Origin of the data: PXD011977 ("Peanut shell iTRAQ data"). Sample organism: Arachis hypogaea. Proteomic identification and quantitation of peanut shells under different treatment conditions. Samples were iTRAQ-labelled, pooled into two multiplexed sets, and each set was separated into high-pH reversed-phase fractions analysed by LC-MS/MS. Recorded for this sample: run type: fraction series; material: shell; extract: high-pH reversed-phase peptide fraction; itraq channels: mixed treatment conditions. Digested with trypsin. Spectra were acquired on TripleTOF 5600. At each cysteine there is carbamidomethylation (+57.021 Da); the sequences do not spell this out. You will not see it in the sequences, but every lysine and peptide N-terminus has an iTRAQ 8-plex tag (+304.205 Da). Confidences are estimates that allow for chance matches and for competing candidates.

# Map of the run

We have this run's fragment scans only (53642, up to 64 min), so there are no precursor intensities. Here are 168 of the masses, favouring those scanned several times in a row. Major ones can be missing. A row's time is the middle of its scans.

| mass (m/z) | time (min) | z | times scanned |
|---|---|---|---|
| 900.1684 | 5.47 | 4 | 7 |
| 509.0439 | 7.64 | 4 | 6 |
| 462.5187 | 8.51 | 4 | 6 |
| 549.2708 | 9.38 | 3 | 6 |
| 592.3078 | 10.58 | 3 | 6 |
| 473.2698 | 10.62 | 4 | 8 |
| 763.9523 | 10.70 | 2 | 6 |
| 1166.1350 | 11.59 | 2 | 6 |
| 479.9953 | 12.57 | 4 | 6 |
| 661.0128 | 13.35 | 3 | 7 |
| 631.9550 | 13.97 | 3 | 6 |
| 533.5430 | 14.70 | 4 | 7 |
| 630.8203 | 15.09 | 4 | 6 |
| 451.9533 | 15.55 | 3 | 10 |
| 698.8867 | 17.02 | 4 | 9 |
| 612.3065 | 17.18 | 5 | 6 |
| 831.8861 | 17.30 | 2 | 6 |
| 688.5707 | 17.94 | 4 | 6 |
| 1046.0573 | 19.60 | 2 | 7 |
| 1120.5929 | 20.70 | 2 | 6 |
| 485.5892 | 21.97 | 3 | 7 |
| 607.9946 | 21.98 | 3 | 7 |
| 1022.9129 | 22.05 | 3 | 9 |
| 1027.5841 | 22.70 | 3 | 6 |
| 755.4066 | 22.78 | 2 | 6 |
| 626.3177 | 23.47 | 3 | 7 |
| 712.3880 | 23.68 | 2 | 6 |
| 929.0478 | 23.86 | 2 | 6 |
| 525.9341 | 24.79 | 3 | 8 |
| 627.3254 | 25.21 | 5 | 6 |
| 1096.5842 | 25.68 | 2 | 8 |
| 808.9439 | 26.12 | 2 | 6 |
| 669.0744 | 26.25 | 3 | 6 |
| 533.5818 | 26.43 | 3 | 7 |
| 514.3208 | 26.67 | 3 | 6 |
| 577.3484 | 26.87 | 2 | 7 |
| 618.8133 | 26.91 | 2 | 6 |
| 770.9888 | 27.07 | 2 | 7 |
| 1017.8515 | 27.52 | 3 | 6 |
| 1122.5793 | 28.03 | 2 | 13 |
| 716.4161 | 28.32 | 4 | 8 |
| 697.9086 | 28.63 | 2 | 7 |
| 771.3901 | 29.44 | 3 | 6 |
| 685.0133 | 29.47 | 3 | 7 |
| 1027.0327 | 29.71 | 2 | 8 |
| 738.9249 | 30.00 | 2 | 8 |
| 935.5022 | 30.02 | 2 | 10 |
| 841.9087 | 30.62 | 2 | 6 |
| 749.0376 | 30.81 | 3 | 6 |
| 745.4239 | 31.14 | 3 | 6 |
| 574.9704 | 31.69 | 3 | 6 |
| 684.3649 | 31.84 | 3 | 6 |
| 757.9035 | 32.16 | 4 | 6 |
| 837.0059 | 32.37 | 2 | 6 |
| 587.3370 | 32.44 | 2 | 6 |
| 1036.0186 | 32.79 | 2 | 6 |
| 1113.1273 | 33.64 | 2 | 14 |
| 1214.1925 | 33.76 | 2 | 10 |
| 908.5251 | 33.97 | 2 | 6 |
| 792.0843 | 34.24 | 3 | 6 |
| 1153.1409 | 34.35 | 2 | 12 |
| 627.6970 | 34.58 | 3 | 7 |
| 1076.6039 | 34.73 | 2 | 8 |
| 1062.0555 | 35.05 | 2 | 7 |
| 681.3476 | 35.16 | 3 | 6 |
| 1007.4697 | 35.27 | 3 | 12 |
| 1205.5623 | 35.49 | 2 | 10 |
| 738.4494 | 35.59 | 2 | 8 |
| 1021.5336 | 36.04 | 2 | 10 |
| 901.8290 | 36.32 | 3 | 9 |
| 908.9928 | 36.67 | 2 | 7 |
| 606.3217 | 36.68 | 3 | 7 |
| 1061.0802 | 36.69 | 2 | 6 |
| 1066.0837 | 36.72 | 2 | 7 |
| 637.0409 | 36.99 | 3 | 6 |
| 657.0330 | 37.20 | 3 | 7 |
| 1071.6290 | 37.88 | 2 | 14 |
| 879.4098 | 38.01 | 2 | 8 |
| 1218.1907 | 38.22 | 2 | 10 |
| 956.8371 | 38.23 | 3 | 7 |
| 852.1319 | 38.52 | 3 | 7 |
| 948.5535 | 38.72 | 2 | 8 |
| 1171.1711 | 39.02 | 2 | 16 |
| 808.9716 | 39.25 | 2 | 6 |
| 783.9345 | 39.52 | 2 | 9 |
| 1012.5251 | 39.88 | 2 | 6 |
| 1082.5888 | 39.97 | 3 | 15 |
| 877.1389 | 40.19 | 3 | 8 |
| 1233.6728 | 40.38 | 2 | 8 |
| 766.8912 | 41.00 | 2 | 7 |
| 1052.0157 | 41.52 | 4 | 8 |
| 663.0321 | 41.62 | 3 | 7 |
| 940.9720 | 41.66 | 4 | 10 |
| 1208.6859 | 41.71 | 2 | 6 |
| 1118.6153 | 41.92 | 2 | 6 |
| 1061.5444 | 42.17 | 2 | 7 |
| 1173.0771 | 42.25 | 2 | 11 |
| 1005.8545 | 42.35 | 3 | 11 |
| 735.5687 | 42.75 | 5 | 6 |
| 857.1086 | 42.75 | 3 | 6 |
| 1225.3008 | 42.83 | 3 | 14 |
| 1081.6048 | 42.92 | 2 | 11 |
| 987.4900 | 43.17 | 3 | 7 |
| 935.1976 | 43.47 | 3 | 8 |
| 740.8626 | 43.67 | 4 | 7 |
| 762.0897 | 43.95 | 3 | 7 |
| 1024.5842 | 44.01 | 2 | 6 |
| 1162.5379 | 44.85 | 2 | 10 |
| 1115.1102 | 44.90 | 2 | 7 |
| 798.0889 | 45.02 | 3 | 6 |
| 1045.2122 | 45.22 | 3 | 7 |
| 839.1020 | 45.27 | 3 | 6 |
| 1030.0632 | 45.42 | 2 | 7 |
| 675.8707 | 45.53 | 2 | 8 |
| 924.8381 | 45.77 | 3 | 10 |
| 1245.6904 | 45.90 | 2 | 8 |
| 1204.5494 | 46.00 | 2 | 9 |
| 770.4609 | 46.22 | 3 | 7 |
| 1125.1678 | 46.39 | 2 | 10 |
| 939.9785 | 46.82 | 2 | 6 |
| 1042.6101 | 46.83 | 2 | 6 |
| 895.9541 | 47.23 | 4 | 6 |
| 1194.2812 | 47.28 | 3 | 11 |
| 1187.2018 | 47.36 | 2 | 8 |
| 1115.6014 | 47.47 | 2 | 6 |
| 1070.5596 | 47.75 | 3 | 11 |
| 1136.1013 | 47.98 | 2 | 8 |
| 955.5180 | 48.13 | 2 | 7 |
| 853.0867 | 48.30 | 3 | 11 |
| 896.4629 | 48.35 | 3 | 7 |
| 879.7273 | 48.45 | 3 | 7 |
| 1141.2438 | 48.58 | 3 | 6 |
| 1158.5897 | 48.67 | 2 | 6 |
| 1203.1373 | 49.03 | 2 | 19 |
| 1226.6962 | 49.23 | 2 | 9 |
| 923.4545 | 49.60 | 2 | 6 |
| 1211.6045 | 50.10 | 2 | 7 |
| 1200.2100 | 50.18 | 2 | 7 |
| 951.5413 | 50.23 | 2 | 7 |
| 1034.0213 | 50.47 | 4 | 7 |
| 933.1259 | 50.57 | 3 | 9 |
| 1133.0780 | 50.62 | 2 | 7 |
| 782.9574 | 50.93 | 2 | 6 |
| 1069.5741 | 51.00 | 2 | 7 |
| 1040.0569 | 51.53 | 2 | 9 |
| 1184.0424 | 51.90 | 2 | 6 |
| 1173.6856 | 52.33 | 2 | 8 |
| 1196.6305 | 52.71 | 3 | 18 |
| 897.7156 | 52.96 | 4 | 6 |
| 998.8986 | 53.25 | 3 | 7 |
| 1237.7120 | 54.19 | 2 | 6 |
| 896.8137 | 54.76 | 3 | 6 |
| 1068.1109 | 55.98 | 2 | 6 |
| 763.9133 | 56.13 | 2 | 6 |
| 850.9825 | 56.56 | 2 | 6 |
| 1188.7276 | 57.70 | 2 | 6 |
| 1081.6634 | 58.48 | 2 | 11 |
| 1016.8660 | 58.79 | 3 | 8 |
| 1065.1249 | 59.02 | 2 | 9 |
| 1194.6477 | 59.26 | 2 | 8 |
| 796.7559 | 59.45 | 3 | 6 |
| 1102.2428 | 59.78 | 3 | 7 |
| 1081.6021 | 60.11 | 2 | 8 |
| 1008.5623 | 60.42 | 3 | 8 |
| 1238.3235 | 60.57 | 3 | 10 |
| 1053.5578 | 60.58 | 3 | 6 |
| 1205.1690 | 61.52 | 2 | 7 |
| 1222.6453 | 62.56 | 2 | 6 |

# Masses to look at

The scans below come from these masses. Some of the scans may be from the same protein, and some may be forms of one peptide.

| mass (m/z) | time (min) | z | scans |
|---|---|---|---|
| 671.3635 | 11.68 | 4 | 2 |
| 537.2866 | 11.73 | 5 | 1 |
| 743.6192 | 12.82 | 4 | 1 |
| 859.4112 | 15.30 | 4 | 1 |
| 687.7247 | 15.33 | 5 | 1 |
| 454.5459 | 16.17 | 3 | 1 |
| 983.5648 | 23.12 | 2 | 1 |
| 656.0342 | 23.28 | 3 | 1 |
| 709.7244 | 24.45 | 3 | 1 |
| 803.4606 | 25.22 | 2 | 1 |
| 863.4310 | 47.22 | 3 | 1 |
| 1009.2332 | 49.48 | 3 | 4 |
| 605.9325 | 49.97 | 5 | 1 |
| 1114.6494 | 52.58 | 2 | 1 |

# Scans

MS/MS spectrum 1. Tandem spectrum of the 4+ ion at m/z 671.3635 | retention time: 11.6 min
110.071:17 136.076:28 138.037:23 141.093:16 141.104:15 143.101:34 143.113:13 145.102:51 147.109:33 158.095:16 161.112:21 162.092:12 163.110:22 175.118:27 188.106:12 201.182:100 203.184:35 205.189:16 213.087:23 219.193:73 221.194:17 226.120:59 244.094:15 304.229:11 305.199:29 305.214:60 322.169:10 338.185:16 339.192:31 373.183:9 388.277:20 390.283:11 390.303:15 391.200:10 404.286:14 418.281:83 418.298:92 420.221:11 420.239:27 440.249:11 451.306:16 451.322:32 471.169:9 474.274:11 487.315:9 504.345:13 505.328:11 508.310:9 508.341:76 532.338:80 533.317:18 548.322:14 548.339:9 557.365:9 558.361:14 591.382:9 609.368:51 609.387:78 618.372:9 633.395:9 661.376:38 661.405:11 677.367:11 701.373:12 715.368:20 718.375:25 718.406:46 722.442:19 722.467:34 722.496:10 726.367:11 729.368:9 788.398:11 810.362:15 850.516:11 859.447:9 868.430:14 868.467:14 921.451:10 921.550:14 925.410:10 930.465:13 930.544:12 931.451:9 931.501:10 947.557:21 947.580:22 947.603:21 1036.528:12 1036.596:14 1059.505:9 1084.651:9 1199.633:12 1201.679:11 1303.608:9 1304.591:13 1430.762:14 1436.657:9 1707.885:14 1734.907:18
Likeliest peptide: INEGPDEEDKPQITGK (99%)
Ions assigned: 305.199 [y(3)++]; 305.214 [whole tag]; 390.303 [a(1)]; 418.298 [b(1)]; 440.249 [PQIT internal]; 451.322 [y(1)]; 471.169 [PDEE internal]; 504.345 [a(2)]; 508.341 [y(2)]; 532.338 [b(2)]; 591.382 [y(3)-H2O]; 609.387 [y(3)]; 633.395 [a(3)]; 661.376 [b(3)]; 701.373 [b(4)-NH3]; 718.406 [b(4)]; 722.467 [y(4)]; 850.516 [y(5)]; 859.447 [b(10)-H2O++]; 868.467 [b(10)++]; 930.465 [b(6)]; 930.544 [y(6)-NH3]; 947.580 [y(6)]; 1059.505 [b(7)]; 1303.608 [b(9)]

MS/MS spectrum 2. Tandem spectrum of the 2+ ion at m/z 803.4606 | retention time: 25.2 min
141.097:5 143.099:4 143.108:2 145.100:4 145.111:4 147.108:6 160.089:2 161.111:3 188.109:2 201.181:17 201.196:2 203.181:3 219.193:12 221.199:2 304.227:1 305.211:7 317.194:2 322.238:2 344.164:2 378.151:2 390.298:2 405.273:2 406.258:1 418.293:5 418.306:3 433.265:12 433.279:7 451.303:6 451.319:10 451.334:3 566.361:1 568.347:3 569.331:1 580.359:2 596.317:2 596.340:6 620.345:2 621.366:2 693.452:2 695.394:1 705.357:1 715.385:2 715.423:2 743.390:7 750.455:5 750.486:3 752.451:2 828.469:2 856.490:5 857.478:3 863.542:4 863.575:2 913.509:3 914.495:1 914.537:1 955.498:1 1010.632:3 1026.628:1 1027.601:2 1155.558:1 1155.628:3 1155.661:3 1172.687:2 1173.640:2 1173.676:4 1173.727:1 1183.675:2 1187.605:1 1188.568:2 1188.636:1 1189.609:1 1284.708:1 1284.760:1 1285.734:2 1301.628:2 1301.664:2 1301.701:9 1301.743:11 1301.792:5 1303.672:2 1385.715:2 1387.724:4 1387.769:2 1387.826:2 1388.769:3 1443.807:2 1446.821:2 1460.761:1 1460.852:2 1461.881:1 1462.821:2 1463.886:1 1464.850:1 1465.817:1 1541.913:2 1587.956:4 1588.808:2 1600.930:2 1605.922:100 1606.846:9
Likeliest peptide: QYFLGLEK (99%)
Ions assigned: 305.211 [whole tag]; 405.273 [a(1)]; 433.265 [b(1)]; 451.319 [y(1)]; 568.347 [a(2)]; 580.359 [y(2)]; 596.340 [b(2)]; 693.452 [y(3)]; 743.390 [b(3)]; 750.455 [y(4)]; 856.490 [b(4)]; 863.542 [y(5)]; 913.509 [b(5)]; 1010.632 [y(6)]; 1155.628 [b(7)]; 1155.661 [y(7)-H2O]; 1173.676 [y(7)]

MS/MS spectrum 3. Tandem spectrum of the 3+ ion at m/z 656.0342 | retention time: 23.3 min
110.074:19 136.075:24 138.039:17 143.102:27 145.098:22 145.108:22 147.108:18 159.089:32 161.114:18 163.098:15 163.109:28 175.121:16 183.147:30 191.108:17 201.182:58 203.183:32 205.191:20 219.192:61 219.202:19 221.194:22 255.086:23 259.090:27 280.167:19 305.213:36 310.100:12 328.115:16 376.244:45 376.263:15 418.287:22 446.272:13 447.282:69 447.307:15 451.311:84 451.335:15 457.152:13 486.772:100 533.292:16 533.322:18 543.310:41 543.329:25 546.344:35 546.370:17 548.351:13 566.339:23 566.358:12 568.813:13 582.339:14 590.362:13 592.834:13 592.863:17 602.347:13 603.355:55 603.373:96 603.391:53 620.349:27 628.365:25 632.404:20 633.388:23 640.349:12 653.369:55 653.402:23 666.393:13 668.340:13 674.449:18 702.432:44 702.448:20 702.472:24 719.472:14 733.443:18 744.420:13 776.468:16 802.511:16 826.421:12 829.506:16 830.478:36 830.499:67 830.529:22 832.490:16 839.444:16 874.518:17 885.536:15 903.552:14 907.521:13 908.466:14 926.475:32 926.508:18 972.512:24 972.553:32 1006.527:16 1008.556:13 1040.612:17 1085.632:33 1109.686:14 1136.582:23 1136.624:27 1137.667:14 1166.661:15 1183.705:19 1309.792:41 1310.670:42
Likeliest peptide: AAVGVQPLSWSDK (99%)
Ions assigned: 159.089 [Imm-W]; 376.244 [b(1)]; 447.282 [b(2)]; 451.311 [y(1)]; 546.344 [b(3)]; 566.339 [y(2)]; 568.813 [y(7)++]; 603.373 [b(4)]; 653.369 [y(3)]; 702.448 [b(5)]; 830.499 [b(6)]; 839.444 [y(4)]; 908.466 [y(5)-H2O]; 926.475 [y(5)]; 1040.612 [b(8)]; 1136.624 [y(7)]

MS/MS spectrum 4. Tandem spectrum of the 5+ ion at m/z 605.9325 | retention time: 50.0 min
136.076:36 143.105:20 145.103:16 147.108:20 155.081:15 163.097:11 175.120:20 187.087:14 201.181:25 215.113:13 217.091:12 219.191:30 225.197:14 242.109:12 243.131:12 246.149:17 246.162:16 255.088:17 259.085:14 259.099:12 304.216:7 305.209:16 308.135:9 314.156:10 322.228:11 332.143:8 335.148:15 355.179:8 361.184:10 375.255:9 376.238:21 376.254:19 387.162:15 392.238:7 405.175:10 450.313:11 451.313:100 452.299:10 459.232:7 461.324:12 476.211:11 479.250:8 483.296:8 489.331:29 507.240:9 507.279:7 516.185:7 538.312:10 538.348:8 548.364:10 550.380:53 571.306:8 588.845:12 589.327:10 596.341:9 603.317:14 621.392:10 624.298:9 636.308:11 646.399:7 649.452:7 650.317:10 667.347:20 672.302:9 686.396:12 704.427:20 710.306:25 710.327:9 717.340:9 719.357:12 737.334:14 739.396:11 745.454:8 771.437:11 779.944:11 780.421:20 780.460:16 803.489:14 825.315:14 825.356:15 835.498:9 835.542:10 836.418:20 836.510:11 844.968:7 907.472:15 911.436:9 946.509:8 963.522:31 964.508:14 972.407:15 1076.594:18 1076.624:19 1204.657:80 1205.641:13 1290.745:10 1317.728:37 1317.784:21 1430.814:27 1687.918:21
Likeliest peptide: MLREELQLLQEPGSYVGEVVK (99%)
Ions assigned: 136.076 [Imm-Y]; 242.109 [PGS internal]; 305.209 [whole tag]; 405.175 [PGSY internal]; 451.313 [y(1)]; 550.380 [y(2)]; 649.452 [y(3)]; 771.437 [b(10)-NH3++]; 779.944 [b(10)++]; 835.498 [y(5)]; 963.522 [b(5)]; 1076.594 [b(6)]; 1204.657 [b(7)]; 1317.728 [b(8)]; 1430.814 [b(9)]; 1687.918 [b(11)]

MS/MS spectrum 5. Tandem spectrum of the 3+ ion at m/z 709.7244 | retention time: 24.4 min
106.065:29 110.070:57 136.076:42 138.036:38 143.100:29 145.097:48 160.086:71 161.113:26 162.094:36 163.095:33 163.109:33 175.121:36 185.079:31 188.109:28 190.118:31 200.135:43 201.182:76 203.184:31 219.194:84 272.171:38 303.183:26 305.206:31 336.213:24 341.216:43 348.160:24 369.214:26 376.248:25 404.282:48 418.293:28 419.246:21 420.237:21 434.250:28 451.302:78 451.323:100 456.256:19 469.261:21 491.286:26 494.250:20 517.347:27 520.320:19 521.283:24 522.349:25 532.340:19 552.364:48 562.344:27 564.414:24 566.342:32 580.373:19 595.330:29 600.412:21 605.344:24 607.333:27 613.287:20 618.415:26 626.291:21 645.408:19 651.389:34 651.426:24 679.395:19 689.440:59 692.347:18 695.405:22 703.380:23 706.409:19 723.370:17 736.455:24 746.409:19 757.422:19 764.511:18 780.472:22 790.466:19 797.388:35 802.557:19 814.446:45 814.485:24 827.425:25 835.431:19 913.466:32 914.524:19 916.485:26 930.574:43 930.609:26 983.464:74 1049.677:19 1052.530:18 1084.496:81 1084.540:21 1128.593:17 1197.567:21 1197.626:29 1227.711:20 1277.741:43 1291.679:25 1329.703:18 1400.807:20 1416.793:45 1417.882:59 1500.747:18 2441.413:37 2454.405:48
Likeliest peptide: VITAIQITGESDSVHPR (99%)
Ions assigned: 110.070 [Imm-H]; 175.121 [y(1)]; 272.171 [y(2)]; 404.282 [b(1)]; 595.330 [y(5)]; 600.412 [b(3)-H2O]; 618.415 [b(3)]; 689.440 [b(4)]; 692.347 [y(6)-H2O]; 797.388 [y(7)]; 930.609 [b(6)]; 983.464 [y(9)]; 1084.496 [y(10)]; 1197.567 [y(11)]; 1400.807 [b(11)-NH3]

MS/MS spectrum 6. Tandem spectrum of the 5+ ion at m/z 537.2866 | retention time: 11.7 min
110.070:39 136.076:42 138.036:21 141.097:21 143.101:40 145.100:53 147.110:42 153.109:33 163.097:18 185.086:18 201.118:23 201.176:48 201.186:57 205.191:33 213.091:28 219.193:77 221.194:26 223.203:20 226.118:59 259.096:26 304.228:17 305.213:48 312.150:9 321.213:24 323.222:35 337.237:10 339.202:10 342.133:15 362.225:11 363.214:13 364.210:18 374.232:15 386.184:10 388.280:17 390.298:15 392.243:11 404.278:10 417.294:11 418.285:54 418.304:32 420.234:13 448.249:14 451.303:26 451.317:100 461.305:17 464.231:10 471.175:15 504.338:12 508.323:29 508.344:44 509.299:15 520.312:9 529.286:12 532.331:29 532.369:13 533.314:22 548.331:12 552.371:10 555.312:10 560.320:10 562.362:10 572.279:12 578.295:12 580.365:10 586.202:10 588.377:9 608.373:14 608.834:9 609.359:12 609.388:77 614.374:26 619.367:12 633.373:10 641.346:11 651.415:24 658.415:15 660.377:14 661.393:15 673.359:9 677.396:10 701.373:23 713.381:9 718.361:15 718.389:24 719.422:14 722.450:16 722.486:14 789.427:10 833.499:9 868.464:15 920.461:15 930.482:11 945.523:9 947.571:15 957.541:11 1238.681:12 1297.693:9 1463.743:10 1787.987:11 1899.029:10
The same neutral mass as scan 1, at another charge and at about the same time. The peaks in common include scan 1's b(1), b(2), b(6), b(10)++, y(1), y(2), y(3) and y(6).
Likeliest peptide: INEGPDEEDKPQITGK (99%)
Ions assigned: 305.213 [whole tag]; 390.298 [a(1)]; 418.304 [b(1)]; 451.317 [y(1)]; 504.338 [a(2)]; 508.344 [y(2)]; 532.331 [b(2)]; 609.388 [y(3)]; 661.393 [b(3)]; 701.373 [b(4)-NH3]; 722.486 [y(4)]; 833.499 [y(5)-NH3]; 868.464 [b(10)++]; 930.482 [b(6)]; 947.571 [y(6)]

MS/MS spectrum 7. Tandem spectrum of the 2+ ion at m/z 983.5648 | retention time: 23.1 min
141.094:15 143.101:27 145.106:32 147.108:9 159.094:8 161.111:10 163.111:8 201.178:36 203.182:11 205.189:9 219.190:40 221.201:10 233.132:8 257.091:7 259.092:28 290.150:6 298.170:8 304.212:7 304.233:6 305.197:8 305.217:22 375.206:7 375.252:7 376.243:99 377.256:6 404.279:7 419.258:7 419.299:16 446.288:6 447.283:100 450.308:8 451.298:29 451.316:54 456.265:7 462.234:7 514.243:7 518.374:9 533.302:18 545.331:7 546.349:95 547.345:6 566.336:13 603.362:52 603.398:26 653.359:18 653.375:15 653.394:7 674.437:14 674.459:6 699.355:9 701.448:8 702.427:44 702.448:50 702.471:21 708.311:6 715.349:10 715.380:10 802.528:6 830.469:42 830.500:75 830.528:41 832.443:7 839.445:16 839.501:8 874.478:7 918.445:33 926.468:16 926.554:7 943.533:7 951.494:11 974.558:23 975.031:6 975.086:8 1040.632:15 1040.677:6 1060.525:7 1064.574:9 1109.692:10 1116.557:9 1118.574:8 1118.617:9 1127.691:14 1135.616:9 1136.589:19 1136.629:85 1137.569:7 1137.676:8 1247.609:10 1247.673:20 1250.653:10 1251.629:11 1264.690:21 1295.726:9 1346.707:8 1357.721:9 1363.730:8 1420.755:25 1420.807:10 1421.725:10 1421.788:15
Same neutral mass as scan 3, in a different charge state and at about the same time. Shared peaks include that scan's b(6), b(8), y(1), y(2), y(3), y(4), y(5) and y(7).
Likeliest peptide: AAVGVQPLSWSDK (99%)
Ions assigned: 159.094 [Imm-W]; 376.243 [b(1)]; 419.299 [a(2)]; 447.283 [b(2)]; 451.316 [y(1)]; 546.349 [b(3)]; 566.336 [y(2)]; 603.362 [b(4)]; 653.375 [y(3)]; 702.448 [b(5)]; 830.500 [b(6)]; 839.445 [y(4)]; 926.468 [y(5)]; 974.558 [precursor-H2O++]; 975.031 [precursor-NH3++]; 1040.632 [b(8)]; 1118.617 [y(7)-H2O]; 1127.691 [b(9)]; 1136.629 [y(7)]; 1247.673 [y(8)-NH3]; 1264.690 [y(8)]; 1295.726 [b(10)-H2O]; 1346.707 [y(9)-NH3]; 1363.730 [y(9)]; 1420.755 [y(10)]

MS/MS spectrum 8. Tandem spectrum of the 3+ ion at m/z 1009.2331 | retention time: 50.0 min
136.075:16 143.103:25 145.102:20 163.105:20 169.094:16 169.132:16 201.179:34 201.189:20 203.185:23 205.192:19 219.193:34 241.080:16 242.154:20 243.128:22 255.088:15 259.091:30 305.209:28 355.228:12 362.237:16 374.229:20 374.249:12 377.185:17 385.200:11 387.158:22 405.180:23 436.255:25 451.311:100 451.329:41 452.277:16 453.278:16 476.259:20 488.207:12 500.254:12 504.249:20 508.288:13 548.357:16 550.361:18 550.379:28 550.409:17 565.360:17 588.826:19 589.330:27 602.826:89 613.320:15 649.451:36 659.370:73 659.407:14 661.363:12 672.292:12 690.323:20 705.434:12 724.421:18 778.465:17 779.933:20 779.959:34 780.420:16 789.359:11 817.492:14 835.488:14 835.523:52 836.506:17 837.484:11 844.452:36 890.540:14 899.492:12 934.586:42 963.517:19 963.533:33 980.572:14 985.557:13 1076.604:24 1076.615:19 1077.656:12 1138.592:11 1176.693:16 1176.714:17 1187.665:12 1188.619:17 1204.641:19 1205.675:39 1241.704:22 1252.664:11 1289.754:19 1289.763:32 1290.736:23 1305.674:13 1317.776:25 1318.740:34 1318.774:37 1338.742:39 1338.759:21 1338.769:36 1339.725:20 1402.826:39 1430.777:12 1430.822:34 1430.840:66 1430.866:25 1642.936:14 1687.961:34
The same neutral mass as scan 4, at another charge and at about the same time. Shared peaks include that scan's b(5), b(6), b(9), b(10)++, y(1), y(2) and y(3).
Likeliest peptide: MLREELQLLQEPGSYVGEVVK (99%)
Ions assigned: 136.075 [Imm-Y]; 436.255 [b(1)]; 451.311 [y(1)]; 550.379 [y(2)]; 602.826 [b(7)++]; 649.451 [y(3)]; 659.370 [b(8)++]; 661.363 [y(10)-NH3++]; 705.434 [b(3)]; 779.959 [b(10)++]; 835.523 [y(5)]; 934.586 [y(6)]; 963.517 [b(5)]; 1076.604 [b(6)]; 1241.704 [y(9)]; 1289.754 [a(8)]; 1317.776 [b(8)]; 1318.774 [b(8) M+1]; 1338.759 [y(10)]; 1430.840 [b(9)]; 1687.961 [b(11)]

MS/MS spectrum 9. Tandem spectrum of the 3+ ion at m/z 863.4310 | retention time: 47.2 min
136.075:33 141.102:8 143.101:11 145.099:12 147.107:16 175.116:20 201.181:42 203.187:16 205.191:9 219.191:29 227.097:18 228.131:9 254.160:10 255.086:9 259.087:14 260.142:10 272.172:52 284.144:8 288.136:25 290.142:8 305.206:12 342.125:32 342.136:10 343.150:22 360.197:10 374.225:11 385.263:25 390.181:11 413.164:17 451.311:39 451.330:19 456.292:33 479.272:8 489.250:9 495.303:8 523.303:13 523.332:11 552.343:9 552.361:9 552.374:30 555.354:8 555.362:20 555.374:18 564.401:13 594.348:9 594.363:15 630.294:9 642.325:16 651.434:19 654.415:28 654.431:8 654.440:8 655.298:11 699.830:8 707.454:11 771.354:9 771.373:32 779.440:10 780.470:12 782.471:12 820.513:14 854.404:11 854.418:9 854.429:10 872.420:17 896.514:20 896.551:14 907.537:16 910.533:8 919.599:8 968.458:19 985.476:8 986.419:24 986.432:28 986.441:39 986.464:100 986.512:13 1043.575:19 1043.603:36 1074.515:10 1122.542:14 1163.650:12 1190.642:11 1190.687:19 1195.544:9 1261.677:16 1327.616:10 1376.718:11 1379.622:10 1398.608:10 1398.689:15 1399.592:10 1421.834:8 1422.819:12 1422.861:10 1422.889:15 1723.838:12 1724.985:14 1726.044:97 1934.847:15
Likeliest peptide: SSYETNPEDAFFNQVVALPR (99%)
Ions assigned: 136.075 [Imm-Y]; 175.116 [y(1)]; 254.160 [y(2)-H2O]; 272.172 [y(2)]; 342.125 [PED internal]; 385.263 [y(3)]; 413.164 [PEDA internal]; 456.292 [y(4)]; 479.272 [b(2)]; 555.362 [y(5)]; 642.325 [b(3)]; 654.431 [y(6)]; 771.373 [b(4)]; 782.471 [y(7)]; 854.418 [b(5)-H2O]; 872.420 [b(5)]; 896.514 [y(8)]; 968.458 [b(6)-H2O]; 986.464 [b(6)]; 1043.603 [y(9)]; 1190.687 [y(10)]; 1195.544 [b(8)-NH3]; 1261.677 [y(11)]; 1327.616 [b(9)]; 1376.718 [y(12)]; 1398.608 [b(10)]; 1934.847 [b(14)]

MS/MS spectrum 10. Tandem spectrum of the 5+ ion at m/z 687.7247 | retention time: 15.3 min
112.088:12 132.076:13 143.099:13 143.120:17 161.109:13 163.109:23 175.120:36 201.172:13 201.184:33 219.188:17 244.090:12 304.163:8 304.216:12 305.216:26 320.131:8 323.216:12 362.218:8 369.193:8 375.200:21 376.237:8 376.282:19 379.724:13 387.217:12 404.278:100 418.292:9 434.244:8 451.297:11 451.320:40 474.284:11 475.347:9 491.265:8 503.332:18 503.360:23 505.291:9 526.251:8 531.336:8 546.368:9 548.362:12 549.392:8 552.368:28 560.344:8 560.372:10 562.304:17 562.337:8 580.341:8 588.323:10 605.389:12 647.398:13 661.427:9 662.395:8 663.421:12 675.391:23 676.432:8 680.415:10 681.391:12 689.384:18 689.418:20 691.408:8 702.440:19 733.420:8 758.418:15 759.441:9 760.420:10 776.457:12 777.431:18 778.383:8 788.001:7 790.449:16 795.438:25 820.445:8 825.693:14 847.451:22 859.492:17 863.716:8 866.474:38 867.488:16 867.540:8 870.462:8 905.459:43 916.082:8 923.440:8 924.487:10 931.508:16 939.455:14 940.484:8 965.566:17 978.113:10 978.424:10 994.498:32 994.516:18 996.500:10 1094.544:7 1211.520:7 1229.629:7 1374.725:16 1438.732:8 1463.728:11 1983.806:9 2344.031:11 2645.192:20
Likeliest peptide: VVGETGLNQENTEYDRDRDSYTNVAER (90%)
Ions assigned: 112.088 [Imm-R-NH3]; 175.120 [y(1)]; 304.163 [y(2)]; 305.216 [whole tag]; 375.200 [y(3)]; 376.282 [a(1)]; 404.278 [b(1)]; 475.347 [a(2)]; 560.372 [b(3)]; 689.418 [b(4)]; 790.449 [b(5)]; 825.693 [y(20)+++]; 916.082 [b(21)+++]; 939.455 [y(8)]; 978.113 [y(25)+++]; 2344.031 [y(19)-NH3]; 2645.192 [y(22)]

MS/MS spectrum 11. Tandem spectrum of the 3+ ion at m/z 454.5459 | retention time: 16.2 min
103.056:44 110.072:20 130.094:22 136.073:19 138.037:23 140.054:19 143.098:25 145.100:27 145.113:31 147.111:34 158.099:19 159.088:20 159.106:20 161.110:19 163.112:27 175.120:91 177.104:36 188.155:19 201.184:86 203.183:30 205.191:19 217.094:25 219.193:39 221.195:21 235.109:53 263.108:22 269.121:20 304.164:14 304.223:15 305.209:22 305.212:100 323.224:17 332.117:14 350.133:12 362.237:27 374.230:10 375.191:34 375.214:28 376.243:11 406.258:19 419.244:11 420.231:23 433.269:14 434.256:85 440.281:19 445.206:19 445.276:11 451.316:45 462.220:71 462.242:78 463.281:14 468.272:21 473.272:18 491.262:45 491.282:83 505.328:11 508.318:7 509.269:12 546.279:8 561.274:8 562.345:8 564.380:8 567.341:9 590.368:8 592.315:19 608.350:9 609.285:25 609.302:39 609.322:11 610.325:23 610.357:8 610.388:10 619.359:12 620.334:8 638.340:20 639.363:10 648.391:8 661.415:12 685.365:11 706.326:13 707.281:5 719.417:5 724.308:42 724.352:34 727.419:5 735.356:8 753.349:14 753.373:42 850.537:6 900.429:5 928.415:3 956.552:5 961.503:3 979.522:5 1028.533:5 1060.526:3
Likeliest peptide: EGFDFSAER (99%)
Ions assigned: 175.120 [y(1)]; 304.164 [y(2)]; 305.212 [whole tag]; 350.133 [DFS internal]; 375.191 [y(3)]; 406.258 [a(1)]; 434.256 [b(1)]; 445.206 [y(4)-NH3]; 463.281 [a(2)]; 473.272 [b(2)-H2O]; 491.282 [b(2)]; 609.302 [y(5)]; 610.357 [a(3)]; 620.334 [b(3)-H2O]; 638.340 [b(3)]; 706.326 [y(6)-H2O]; 735.356 [b(4)-H2O]; 753.373 [b(4)]; 900.429 [b(5)]; 928.415 [y(8)]

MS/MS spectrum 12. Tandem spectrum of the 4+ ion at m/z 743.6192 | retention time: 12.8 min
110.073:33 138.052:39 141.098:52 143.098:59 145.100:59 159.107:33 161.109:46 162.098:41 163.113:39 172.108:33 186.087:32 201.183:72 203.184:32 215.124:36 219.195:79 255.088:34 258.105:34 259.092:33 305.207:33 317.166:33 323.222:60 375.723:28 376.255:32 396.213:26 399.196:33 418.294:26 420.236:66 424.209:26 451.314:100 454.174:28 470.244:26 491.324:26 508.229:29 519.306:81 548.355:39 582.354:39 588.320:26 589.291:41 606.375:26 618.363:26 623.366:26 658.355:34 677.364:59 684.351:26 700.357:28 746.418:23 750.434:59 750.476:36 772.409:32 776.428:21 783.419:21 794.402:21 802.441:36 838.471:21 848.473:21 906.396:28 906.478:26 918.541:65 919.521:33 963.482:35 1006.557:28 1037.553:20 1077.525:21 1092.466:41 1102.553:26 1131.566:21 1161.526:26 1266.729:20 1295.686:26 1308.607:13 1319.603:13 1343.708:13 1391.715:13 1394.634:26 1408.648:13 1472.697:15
Likeliest peptide: DVSANDGESETVAATSQSPAPAMK (90%)
Ions assigned: 375.723 [y(4)++]; 420.236 [b(1)]; 451.314 [y(1)]; 519.306 [b(2)]; 582.354 [y(2)]; 588.320 [b(3)-H2O]; 677.364 [b(4)]; 750.434 [y(4)]; 918.541 [y(6)]; 963.482 [b(7)]; 1161.526 [b(9)-H2O]; 1308.607 [b(10)]

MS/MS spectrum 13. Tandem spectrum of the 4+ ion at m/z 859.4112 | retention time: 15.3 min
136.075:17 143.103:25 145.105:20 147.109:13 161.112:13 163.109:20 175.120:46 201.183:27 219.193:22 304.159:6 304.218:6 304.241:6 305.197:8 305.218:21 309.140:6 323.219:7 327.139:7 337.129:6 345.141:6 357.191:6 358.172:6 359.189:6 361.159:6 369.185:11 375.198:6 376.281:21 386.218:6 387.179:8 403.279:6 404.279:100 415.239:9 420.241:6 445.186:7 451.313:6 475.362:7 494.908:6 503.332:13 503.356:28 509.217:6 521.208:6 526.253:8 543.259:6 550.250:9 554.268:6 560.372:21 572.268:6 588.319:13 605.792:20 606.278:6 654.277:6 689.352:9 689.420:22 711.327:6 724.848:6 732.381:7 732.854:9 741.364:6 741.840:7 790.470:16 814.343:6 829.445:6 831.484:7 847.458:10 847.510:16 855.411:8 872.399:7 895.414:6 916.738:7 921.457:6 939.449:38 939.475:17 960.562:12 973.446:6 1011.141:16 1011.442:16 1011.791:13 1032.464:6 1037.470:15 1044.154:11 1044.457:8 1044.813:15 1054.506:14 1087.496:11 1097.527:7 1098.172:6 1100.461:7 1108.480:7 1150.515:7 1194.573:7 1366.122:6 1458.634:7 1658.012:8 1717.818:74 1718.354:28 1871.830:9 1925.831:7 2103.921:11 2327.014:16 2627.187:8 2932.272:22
Same neutral mass as scan 10, at another charge and at about the same time. Recurring here: that scan's b(1), b(3), b(4), y(1), y(2), y(3) and y(8).
Likeliest peptide: VVGETGLNQENTEYDRDRDSYTNVAER (99%)
Ions assigned: 136.075 [Imm-Y]; 175.120 [y(1)]; 304.159 [y(2)]; 345.141 [ENT internal]; 357.191 [y(3)-H2O]; 358.172 [y(3)-NH3]; 375.198 [y(3)]; 376.281 [a(1)]; 404.279 [b(1)]; 475.362 [a(2)]; 503.356 [b(2)]; 543.259 [DRDR internal]; 560.372 [b(3)]; 588.319 [y(5)]; 605.792 [y(10)++]; 689.352 [y(6)]; 689.420 [b(4)]; 732.854 [y(12)-NH3++]; 741.364 [y(12)++]; 790.470 [b(5)]; 921.457 [y(8)-H2O]; 939.449 [y(8)]; 960.562 [b(7)]; 1011.141 [y(26)+++]; 1037.470 [y(9)-NH3]; 1087.496 [b(26)+++]; 1108.480 [y(18)-NH3++]; 1717.818 [precursor++]; 1871.830 [y(15)-NH3]; 2103.921 [y(17)]; 2627.187 [y(22)-H2O]; 2932.272 [y(25)]

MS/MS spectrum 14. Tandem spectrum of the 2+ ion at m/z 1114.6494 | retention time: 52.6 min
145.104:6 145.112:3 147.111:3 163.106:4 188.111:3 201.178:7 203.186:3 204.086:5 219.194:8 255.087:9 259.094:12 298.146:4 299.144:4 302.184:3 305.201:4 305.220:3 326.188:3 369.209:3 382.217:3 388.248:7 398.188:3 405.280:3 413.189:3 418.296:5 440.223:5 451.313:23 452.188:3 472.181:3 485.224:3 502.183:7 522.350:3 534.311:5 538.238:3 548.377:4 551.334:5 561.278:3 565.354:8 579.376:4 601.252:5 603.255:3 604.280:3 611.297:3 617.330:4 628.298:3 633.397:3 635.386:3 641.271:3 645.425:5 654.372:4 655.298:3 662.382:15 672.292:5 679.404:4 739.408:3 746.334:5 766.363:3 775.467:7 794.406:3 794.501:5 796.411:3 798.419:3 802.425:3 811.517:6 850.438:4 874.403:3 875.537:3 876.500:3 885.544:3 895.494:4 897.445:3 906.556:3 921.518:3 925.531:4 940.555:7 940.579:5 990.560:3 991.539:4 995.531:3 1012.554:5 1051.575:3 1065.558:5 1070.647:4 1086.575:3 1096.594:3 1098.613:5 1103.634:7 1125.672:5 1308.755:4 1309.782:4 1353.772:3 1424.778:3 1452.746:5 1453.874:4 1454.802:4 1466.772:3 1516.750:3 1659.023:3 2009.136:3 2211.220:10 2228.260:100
Likeliest peptide: TQQITNLISNFVNK (99%)
Ions assigned: 451.313 [y(1)]; 534.311 [b(2)]; 565.354 [y(2)]; 662.382 [b(3)]; 775.467 [b(4)]; 876.500 [b(5)]; 925.531 [y(5)]; 990.560 [b(6)]; 995.531 [y(6)-NH3]; 1012.554 [y(6)]; 1103.634 [b(7)]; 1125.672 [y(7)]; 2228.260 [precursor]

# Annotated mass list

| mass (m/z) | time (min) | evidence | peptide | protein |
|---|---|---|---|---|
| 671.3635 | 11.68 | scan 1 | INEGPDEEDKPQITGK | Enhancer of mRNA-decapping protein 4 WD40 repeat region domain-containing protein (A0A444ZD55) |
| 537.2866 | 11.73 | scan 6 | INEGPDEEDKPQITGK | Enhancer of mRNA-decapping protein 4 WD40 repeat region domain-containing protein (A0A444ZD55) |
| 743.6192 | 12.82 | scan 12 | DVSANDGESETVAATSQSPAPAMK | Enhancer of mRNA-decapping protein 4 WD40 repeat region domain-containing protein (A0A444ZD55) |
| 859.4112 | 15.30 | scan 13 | VVGETGLNQENTEYDRDRDSYTNVAER | Enhancer of mRNA-decapping protein 4 WD40 repeat region domain-containing protein (A0A444ZD55) |
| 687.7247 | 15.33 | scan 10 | VVGETGLNQENTEYDRDRDSYTNVAER | Enhancer of mRNA-decapping protein 4 WD40 repeat region domain-containing protein (A0A444ZD55) |
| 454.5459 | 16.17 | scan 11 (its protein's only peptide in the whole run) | EGFDFSAER | NADP-dependent oxidoreductase domain-containing protein (A0A445E809) (rests on one peptide) |
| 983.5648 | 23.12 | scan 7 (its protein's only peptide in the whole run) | AAVGVQPLSWSDK | SCP domain-containing protein (A0A444WSQ4) (rests on one peptide) |
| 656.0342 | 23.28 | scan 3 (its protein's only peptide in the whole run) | AAVGVQPLSWSDK | SCP domain-containing protein (A0A444WSQ4) (rests on one peptide) |
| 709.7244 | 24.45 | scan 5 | VITAIQITGESDSVHPR | Enhancer of mRNA-decapping protein 4 WD40 repeat region domain-containing protein (A0A444ZD55) |
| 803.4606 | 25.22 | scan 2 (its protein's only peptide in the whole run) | QYFLGLEK | Chlorophyll a-b binding protein, chloroplastic (A0A445C2K4) (rests on one peptide) |
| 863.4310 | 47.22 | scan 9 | SSYETNPEDAFFNQVVALPR | Enhancer of mRNA-decapping protein 4 WD40 repeat region domain-containing protein (A0A444ZD55) |
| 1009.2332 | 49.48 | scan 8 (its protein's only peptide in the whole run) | MLREELQLLQEPGSYVGEVVK | AAA+ ATPase domain-containing protein (A0A445DL53) (rests on one peptide) |
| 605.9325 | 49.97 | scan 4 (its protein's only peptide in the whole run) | MLREELQLLQEPGSYVGEVVK | AAA+ ATPase domain-containing protein (A0A445DL53) (rests on one peptide) |
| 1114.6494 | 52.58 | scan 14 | TQQITNLISNFVNK | Enhancer of mRNA-decapping protein 4 WD40 repeat region domain-containing protein (A0A444ZD55) |

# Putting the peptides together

- Scans 1, 5, 6, 9, 10, 12, 13 and 14: 6 peptides of Enhancer of mRNA-decapping protein 4 WD40 repeat region domain-containing protein (Ahy_B04g069650, A0A444ZD55). These scans cover residues 361-393, 596-615, 919-945, 1000-1023 and 1144-1157 of its 1487 residues.